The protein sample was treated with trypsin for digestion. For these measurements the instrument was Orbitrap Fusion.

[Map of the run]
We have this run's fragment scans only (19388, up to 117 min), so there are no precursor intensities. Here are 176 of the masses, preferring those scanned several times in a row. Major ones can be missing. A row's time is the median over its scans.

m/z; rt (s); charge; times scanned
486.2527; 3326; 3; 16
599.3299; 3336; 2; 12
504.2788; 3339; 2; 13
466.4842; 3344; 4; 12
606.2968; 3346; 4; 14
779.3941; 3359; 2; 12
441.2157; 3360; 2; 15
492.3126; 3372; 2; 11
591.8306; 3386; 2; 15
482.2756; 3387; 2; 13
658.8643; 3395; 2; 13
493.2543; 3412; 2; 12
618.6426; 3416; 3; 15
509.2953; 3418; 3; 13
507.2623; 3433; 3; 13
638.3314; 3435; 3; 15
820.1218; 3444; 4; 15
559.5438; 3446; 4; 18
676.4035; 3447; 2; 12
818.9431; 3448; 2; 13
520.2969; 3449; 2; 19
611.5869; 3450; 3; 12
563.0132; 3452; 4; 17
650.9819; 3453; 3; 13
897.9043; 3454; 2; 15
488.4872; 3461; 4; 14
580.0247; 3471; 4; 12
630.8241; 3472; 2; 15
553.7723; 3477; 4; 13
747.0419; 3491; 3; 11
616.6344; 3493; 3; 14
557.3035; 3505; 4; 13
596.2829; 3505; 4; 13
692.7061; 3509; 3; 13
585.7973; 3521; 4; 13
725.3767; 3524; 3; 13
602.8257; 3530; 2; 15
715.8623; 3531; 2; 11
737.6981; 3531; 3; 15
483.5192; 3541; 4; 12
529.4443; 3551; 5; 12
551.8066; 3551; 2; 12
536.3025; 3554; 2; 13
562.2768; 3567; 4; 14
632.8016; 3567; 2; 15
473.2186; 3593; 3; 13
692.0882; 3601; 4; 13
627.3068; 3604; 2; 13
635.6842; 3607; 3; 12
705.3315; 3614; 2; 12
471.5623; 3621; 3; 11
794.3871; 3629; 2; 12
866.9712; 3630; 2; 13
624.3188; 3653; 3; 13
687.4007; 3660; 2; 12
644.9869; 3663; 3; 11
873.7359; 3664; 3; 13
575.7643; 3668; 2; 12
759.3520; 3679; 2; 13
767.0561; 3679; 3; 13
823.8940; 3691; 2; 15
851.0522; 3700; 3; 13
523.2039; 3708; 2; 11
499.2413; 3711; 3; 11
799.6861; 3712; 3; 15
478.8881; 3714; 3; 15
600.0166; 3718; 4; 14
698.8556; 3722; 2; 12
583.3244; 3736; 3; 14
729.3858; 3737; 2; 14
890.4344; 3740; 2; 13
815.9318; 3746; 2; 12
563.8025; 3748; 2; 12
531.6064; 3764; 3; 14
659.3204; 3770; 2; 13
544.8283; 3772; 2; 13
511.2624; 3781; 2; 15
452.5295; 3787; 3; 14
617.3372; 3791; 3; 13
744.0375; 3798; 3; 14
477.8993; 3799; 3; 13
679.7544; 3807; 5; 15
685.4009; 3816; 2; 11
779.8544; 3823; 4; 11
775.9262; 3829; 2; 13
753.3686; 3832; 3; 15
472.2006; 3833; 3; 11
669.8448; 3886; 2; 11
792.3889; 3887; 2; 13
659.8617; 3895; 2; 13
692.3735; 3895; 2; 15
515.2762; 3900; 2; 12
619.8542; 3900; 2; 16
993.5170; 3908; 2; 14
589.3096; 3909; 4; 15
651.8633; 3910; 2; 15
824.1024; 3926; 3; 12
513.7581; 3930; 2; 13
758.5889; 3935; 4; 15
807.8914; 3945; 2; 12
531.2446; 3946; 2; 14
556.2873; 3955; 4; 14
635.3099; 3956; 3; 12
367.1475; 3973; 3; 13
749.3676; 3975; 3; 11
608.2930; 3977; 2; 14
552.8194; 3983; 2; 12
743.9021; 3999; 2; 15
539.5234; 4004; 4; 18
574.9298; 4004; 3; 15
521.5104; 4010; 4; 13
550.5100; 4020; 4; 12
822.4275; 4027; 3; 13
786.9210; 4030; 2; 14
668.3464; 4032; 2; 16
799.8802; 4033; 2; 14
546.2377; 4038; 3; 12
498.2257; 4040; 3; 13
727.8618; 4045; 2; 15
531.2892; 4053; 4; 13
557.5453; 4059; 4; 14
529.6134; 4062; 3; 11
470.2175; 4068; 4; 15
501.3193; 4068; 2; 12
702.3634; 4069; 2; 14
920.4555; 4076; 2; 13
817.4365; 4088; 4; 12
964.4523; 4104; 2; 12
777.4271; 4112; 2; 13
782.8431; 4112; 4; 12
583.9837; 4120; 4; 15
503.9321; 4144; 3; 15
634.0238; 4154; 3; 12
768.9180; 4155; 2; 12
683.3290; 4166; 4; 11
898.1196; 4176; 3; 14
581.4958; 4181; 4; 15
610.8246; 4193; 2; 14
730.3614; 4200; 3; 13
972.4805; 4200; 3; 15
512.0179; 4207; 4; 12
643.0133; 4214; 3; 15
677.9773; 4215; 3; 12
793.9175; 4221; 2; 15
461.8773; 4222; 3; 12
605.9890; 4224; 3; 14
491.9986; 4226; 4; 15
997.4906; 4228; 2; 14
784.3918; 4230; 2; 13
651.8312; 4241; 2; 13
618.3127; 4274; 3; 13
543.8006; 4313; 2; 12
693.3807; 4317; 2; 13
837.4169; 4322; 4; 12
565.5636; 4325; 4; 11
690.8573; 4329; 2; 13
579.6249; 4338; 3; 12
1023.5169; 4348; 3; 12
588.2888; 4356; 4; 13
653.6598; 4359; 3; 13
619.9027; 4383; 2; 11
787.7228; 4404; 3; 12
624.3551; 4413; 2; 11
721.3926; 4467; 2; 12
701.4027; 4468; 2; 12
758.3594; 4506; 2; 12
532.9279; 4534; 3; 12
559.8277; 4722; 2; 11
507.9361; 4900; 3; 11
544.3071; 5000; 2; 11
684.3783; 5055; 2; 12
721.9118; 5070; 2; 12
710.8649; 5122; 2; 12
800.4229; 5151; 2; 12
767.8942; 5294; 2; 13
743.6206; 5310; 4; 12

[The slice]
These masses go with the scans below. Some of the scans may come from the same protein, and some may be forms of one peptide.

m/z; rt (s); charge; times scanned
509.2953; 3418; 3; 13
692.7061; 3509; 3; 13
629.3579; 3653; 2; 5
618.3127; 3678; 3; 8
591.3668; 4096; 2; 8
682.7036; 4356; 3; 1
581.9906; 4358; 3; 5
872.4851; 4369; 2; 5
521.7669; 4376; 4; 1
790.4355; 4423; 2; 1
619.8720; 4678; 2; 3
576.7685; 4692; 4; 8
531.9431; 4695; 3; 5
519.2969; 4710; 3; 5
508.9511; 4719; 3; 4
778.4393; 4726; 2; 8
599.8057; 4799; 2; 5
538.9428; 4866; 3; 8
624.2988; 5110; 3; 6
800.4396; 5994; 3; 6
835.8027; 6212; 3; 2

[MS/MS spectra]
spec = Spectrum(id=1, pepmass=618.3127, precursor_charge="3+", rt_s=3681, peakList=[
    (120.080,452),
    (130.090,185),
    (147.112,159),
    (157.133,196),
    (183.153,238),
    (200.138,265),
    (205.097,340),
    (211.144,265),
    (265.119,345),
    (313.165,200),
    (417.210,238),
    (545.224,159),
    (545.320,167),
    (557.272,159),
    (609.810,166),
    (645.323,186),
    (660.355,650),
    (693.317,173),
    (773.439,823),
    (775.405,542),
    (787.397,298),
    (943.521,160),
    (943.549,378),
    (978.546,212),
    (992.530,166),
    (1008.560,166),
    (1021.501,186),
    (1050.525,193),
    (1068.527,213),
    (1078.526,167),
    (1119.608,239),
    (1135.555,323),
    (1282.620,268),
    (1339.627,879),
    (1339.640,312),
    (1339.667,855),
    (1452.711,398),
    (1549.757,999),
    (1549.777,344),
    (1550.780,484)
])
Matches:
#1 FGVPLGFGGPHAAYFSTK [0.99]
Explained peaks: Imm-F at 120.080, y1 at 147.112, b2 at 205.097, y5 at 645.323, b8 at 775.405, y7 at 787.397, y9 at 1021.501, y10 at 1078.526, y11 at 1135.555, y12 at 1282.620, y13 at 1339.640, y14 at 1452.711, y15 at 1549.777, y15 iso1 at 1550.780

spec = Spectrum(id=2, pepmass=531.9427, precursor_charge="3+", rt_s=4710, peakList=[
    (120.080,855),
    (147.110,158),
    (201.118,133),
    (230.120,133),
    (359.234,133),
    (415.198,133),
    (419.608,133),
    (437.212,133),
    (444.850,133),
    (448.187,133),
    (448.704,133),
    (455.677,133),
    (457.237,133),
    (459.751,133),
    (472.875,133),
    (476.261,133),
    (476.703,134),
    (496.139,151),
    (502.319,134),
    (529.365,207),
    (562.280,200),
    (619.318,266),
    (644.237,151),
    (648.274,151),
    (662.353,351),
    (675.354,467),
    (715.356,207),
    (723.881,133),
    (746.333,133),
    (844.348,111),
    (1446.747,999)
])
Matches: no confident match

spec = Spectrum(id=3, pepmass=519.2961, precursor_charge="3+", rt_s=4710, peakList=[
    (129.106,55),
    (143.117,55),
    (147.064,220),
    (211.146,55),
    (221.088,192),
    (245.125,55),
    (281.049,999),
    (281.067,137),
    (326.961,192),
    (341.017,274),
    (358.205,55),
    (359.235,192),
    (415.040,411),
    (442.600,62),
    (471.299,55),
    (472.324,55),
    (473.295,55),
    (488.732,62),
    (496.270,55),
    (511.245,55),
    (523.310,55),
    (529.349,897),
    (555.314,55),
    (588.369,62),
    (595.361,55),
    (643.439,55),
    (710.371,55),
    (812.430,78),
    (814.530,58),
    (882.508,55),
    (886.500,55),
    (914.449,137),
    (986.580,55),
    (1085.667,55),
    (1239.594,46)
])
Matches:
#1 FPIIGDVDGLGLALR [0.90]
Explained peaks: b2 at 245.125, b3 at 358.205, y3 at 359.235, b4 at 471.299, y4 at 472.324, internal PIIGD at 496.270, y5 at 529.349, b9 at 914.449

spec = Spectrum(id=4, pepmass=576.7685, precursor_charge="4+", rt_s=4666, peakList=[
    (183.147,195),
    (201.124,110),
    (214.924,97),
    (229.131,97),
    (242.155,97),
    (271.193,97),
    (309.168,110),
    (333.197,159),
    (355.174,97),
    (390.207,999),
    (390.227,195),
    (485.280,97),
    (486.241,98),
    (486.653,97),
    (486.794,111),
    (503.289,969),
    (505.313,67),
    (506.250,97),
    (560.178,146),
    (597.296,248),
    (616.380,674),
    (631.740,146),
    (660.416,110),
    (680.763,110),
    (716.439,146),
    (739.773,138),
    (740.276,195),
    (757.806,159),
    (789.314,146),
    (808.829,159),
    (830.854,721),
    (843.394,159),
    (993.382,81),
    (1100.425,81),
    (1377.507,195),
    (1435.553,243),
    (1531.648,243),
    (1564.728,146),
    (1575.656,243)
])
Matches:
#1 DLLSTYDFPGDDTPIIIGSAR, carrying a potassium ion in place of a proton (+37.956 Da) at an undetermined site [0.40]
Explained peaks: internal LS at 201.124, y2-NH3 at 229.131, y4 at 390.207, y5-H2O at 485.280, y5 at 503.289, y6 at 616.380, b8 at 993.382, b12 at 1377.507, b14 at 1575.656

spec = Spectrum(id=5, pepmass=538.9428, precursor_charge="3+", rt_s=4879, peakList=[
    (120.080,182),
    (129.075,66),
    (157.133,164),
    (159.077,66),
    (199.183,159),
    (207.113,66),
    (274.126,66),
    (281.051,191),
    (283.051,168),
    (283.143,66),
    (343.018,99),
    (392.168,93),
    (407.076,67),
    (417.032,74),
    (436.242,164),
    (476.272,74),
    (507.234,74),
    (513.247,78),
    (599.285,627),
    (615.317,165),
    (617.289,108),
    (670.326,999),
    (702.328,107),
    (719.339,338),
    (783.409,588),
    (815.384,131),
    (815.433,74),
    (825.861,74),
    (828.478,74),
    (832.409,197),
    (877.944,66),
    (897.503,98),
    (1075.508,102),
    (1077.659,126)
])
Matches:
#1 VGSFEQALIAYFNR [0.90]
Explained peaks: Imm-F at 120.080, y4 at 599.285, y5 at 670.326, b7 at 719.339, y6 at 783.409, b8-NH3 at 815.384, b8 at 832.409

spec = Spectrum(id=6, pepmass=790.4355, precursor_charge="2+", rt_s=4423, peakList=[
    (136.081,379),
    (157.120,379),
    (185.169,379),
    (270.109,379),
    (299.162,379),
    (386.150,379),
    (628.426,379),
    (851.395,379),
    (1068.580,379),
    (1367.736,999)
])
Matches:
#1 LVEGISTLAAAFYPK [0.35]
Explained peaks: y10 at 1068.580, y13 at 1367.736

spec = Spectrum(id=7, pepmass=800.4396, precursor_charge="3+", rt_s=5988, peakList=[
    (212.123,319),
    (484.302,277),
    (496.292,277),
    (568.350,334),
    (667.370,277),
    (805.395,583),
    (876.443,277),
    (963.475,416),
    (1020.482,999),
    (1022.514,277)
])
Matches:
#1 GSIVTAVIGAVAGGLLGSATEEGLTR [0.60]
Explained peaks: y7 at 805.395, y8 at 876.443, y9 at 963.475, y10 at 1020.482

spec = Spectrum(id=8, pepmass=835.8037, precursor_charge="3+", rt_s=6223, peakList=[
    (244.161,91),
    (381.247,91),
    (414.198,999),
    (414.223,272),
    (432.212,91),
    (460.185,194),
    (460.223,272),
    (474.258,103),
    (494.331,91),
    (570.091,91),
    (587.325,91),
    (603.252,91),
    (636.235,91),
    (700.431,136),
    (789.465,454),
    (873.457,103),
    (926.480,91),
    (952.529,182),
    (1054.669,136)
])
Matches:
#1 LPVLATLDELDEAALIQILTEPK [0.90]
Explained peaks: y2 at 244.161, internal PVLA at 381.247, y4 at 474.258, b5 at 494.331, y6 at 700.431, b9 at 952.529, y9 at 1054.669

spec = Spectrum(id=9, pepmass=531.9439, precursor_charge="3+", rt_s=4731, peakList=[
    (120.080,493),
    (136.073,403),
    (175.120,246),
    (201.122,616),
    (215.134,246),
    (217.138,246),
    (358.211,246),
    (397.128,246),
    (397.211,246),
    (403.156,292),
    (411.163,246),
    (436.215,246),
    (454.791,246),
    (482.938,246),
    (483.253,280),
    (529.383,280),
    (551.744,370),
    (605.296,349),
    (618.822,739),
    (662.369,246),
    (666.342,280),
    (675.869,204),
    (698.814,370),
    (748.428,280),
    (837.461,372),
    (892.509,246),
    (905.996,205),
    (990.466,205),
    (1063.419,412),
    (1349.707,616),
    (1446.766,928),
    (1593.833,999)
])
Matches: no confident match

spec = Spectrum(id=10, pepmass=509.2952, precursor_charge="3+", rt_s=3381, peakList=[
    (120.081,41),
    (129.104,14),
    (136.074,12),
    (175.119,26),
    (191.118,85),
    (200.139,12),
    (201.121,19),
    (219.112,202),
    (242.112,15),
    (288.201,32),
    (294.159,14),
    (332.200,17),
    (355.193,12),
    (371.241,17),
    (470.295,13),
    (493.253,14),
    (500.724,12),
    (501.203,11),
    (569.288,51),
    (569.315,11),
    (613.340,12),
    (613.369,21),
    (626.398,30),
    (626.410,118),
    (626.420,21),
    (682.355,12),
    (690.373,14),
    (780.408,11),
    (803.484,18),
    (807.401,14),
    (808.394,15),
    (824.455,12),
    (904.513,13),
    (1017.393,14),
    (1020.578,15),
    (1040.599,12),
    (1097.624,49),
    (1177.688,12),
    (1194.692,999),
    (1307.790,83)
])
Matches:
#1 AFLPGSLVDVRPVR [0.90]
Explained peaks: Imm-F at 120.081, y1 at 175.119, a2 at 191.118, b2 at 219.112, internal PGS at 242.112, b3 at 332.200, y3 at 371.241, b11-H2O++ at 569.315, y5 at 626.410, y10 at 1097.624, y11-NH3 at 1177.688, y11 at 1194.692, y12 at 1307.790

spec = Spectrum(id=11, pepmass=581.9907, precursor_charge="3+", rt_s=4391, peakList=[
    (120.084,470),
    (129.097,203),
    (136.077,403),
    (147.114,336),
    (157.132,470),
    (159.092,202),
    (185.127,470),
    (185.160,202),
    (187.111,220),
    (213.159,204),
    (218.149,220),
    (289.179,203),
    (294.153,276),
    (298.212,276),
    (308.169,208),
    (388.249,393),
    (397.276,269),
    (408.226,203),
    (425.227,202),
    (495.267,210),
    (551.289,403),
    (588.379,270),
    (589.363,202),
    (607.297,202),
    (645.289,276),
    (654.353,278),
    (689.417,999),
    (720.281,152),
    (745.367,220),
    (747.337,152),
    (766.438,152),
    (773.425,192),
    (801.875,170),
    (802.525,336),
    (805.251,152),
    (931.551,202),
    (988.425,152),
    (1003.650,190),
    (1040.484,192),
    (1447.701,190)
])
Matches:
#1 AILVESAEELTSLAVAK [0.99]
Explained peaks: y1 at 147.114, a2 at 157.132, b2 at 185.127, y2 at 218.149, b3 at 298.212, y4 at 388.249, b4 at 397.276, y6 at 588.379, y7 at 689.417, y9 at 931.551

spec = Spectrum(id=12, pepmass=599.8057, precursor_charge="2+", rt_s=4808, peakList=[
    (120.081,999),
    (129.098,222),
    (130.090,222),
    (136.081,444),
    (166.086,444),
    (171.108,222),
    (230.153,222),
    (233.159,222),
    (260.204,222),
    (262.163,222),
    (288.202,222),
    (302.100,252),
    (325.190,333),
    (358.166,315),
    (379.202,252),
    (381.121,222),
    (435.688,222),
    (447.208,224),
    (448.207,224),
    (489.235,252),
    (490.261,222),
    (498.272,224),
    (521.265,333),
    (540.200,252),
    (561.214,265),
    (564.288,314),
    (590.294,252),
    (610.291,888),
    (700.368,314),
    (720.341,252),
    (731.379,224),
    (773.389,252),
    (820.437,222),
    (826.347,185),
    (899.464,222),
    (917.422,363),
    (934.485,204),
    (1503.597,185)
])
Matches:
#1 LFADYPINVF [0.90]
Explained peaks: Imm-F at 120.081, y1 at 166.086, internal PIN at 325.190, y3 at 379.202, b5 at 610.291, b7 at 820.437, b8-NH3 at 917.422, b8 at 934.485

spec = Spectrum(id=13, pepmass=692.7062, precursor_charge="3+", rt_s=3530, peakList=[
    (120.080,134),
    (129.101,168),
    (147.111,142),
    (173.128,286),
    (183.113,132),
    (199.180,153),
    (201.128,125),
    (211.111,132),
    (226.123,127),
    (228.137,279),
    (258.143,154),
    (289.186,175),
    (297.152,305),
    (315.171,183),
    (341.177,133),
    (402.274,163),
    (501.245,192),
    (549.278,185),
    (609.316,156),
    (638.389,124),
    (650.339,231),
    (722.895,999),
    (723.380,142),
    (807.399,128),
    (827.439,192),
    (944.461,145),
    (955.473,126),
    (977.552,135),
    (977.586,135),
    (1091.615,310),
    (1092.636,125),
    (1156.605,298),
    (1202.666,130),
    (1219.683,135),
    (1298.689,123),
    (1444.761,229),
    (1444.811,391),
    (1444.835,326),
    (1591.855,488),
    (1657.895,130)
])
Matches:
#1 LNSAVFPGAQGGPLEHVIAAK [0.99]
Explained peaks: Imm-F at 120.080, y1-H2O at 129.101, y1 at 147.111, b2-NH3 at 211.111, b2 at 228.137, internal SAV at 258.143, y3 at 289.186, b3-H2O at 297.152, b3 at 315.171, y4 at 402.274, y6 at 638.389, y15++ at 722.895, y9 at 977.586, y11 at 1091.615, y12-NH3 at 1202.666, y12 at 1219.683, y15 at 1444.811, y16 at 1591.855

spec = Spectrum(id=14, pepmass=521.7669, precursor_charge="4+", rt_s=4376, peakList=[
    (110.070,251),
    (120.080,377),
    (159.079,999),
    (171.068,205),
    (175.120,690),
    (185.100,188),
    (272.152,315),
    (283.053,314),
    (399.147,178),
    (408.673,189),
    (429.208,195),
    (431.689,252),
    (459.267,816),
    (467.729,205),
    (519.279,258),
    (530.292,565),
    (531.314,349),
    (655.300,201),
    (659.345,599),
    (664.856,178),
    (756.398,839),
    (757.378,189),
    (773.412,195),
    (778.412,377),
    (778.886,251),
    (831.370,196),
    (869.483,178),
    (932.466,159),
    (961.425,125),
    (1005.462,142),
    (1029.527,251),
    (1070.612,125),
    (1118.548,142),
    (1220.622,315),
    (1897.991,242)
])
Matches:
#1 DAGTLAPEVLLPIPEAGGVAR plus a calcium ion in place of two protons (+37.947 Da), site not determined [0.40]
Explained peaks: a2 at 159.079, y1 at 175.120, y5 at 459.267, y11-H2O++ at 531.314, y7 at 659.345, y8 at 756.398, y15++ at 778.412, y9 at 869.483, b10 at 1005.462, b11 at 1118.548, y19 at 1897.991

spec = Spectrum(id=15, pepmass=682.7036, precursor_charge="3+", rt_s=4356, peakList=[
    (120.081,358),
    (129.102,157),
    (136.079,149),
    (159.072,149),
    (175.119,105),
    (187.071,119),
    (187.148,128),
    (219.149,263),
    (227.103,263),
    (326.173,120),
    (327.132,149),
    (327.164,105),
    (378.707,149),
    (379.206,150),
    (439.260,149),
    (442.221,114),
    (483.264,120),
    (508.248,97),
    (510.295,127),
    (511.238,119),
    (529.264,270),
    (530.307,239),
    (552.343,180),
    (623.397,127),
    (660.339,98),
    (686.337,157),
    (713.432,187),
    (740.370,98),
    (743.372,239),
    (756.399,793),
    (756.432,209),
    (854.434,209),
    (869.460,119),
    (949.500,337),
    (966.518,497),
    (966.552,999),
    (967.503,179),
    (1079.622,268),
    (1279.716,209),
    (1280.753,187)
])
Matches:
#1 DAGTLAPEVLLPIPEAGGVAR [0.90]
Explained peaks: y1 at 175.119, b2 at 187.071, internal PE at 227.103, internal PEV at 326.173, b4-H2O at 327.132, y8++ at 378.707, internal PEVL at 439.260, b6 at 529.264, y6 at 530.307, internal PEVLL at 552.343, y8 at 756.399, b9 at 854.434, b10-H2O at 949.500, y10 at 966.552, b10 at 967.503, y11 at 1079.622

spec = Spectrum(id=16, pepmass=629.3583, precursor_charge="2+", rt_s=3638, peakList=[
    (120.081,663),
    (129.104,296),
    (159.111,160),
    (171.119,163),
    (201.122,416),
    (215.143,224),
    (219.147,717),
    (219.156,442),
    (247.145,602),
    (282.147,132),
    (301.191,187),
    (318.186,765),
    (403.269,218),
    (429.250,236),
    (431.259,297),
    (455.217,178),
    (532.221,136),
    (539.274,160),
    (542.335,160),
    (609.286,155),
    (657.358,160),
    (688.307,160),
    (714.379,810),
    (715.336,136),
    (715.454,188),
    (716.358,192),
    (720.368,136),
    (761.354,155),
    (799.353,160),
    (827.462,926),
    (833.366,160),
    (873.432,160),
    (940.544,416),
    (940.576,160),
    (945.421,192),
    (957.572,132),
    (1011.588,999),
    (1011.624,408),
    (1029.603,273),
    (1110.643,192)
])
Matches:
#1 FVALLGDLQGPK [0.99]
Explained peaks: Imm-F at 120.081, y1-H2O at 129.104, a2 at 219.147, b2 at 247.145, y3 at 301.191, b3 at 318.186, a4 at 403.269, y4 at 429.250, b4 at 431.259, y5 at 542.335, y6 at 657.358, y7 at 714.379, y8 at 827.462, y9 at 940.544, y10 at 1011.588, y11 at 1110.643

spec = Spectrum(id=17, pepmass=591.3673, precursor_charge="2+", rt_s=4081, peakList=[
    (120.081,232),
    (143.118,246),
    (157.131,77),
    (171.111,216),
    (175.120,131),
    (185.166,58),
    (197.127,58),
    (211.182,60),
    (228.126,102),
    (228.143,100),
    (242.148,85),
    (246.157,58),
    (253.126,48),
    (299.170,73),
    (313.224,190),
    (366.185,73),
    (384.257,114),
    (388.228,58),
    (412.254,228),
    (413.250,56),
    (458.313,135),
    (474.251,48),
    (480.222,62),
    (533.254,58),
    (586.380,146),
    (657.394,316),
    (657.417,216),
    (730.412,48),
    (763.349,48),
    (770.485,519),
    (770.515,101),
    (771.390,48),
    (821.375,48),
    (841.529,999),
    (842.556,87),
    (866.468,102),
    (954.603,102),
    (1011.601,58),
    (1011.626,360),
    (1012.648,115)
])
Matches:
#1 GIGLAIAQVLAR [0.99]
Explained peaks: a2 at 143.118, b2 at 171.111, y1 at 175.120, y2-H2O at 228.143, internal GLA at 242.148, y2 at 246.157, internal AQV at 299.170, a5 at 384.257, b5 at 412.254, y4 at 458.313, y6 at 657.394, y7 at 770.485, y8 at 841.529, y9 at 954.603, y10 at 1011.626

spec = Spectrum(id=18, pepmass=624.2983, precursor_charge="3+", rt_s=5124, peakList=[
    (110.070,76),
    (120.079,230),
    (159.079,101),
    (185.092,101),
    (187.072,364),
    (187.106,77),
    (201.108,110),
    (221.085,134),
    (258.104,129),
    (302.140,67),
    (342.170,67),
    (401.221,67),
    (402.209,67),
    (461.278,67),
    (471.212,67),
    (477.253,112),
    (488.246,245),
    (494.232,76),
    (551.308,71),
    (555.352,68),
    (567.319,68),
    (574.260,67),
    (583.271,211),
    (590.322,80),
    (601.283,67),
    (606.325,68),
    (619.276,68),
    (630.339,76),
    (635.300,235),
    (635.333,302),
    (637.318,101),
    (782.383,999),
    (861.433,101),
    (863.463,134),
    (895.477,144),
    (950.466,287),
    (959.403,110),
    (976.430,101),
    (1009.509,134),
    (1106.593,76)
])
Matches:
#1 DAAETLFNNLFFSPER [0.99]
Explained peaks: Imm-F at 120.079, a2 at 159.079, internal SP at 185.092, b2 at 187.072, y3++ at 201.108, b3 at 258.104, y3 at 401.221, y4-NH3 at 471.212, y4 at 488.246, b6-H2O at 583.271, b6 at 601.283, y6 at 782.383, y7 at 895.477, b9-NH3 at 959.403, b9 at 976.430, y8 at 1009.509

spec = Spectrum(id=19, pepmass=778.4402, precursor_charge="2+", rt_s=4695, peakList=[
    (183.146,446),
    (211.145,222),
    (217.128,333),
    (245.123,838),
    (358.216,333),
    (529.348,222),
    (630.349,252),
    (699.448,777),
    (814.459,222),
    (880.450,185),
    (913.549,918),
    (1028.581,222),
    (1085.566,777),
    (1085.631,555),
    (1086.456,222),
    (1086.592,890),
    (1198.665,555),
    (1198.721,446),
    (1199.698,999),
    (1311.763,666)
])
Matches:
#1 FPIIGDVDGLGLALR [0.90]
Explained peaks: b3 at 358.216, y5 at 529.348, y7 at 699.448, y9 at 913.549, y10 at 1028.581, y12 at 1198.665, y13 at 1311.763

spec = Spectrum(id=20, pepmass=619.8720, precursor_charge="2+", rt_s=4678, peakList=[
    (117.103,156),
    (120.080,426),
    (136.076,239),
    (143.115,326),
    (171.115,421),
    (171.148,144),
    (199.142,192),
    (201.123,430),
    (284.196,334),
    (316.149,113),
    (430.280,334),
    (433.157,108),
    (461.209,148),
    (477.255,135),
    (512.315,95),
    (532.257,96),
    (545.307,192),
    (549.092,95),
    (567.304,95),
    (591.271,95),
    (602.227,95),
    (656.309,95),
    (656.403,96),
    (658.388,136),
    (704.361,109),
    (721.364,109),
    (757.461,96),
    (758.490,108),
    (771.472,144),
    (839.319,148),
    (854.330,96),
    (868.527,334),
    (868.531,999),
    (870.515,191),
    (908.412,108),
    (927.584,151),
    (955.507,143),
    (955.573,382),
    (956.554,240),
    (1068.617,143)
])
Matches:
#1 GILSPLLDAIAR [0.99]
Explained peaks: b2 at 171.115, b3 at 284.196, y4 at 430.280, y5 at 545.307, y6 at 658.388, y7 at 771.472, y8 at 868.527, y9 at 955.573

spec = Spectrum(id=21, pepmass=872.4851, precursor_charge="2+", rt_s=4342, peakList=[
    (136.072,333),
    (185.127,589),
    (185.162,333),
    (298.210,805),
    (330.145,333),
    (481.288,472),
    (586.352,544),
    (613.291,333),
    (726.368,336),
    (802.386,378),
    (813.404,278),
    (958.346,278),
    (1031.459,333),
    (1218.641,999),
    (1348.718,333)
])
Matches:
#1 AILVESAEELTSLAVAK [0.60]
Explained peaks: b2 at 185.127, b3 at 298.210, y12 at 1218.641

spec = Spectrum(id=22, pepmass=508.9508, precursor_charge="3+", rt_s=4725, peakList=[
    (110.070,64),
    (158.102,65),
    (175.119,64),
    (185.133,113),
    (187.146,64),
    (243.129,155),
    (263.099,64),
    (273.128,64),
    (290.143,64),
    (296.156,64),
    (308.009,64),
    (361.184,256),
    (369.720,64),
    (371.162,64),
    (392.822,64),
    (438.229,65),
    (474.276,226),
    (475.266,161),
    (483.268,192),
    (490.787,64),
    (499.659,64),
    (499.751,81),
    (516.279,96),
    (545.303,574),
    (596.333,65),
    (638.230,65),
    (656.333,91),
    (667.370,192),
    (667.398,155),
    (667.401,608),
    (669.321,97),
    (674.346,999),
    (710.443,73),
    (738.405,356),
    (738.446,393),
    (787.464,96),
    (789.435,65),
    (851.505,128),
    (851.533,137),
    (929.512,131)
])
Matches:
#1 HFVVLAALEALADR [0.99]
Explained peaks: Imm-H at 110.070, y1 at 175.119, y2 at 290.143, y3 at 361.184, b7++ at 369.720, y4 at 474.276, b4 at 483.268, b9++ at 490.787, y5 at 545.303, y6-H2O at 656.333, b6 at 667.398, y6 at 674.346, b8 at 851.505, y9 at 929.512

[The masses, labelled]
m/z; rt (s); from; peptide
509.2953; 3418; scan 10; AFLPGSLVDVRPVR
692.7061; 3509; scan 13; LNSAVFPGAQGGPLEHVIAAK
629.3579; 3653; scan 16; FVALLGDLQGPK
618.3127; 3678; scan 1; FGVPLGFGGPHAAYFSTK
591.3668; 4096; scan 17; GIGLAIAQVLAR
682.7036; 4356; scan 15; DAGTLAPEVLLPIPEAGGVAR
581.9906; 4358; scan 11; AILVESAEELTSLAVAK
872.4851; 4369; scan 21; AILVESAEELTSLAVAK (uncertain)
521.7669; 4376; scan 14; DAGTLAPEVLLPIPEAGGVAR with a calcium ion in place of two protons (+37.947 Da) (unlocalised) (only a guess)
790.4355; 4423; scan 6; LVEGISTLAAAFYPK (only a guess)
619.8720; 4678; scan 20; GILSPLLDAIAR
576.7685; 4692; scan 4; DLLSTYDFPGDDTPIIIGSAR + a potassium ion in place of a proton (+37.956 Da) (site open) (only a guess)
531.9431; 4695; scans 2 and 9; unknown
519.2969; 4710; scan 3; FPIIGDVDGLGLALR
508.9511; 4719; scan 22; HFVVLAALEALADR
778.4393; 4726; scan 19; FPIIGDVDGLGLALR
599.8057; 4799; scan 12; LFADYPINVF
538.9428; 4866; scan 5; VGSFEQALIAYFNR
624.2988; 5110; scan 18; DAAETLFNNLFFSPER
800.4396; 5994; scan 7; GSIVTAVIGAVAGGLLGSATEEGLTR (uncertain)
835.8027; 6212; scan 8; LPVLATLDELDEAALIQILTEPK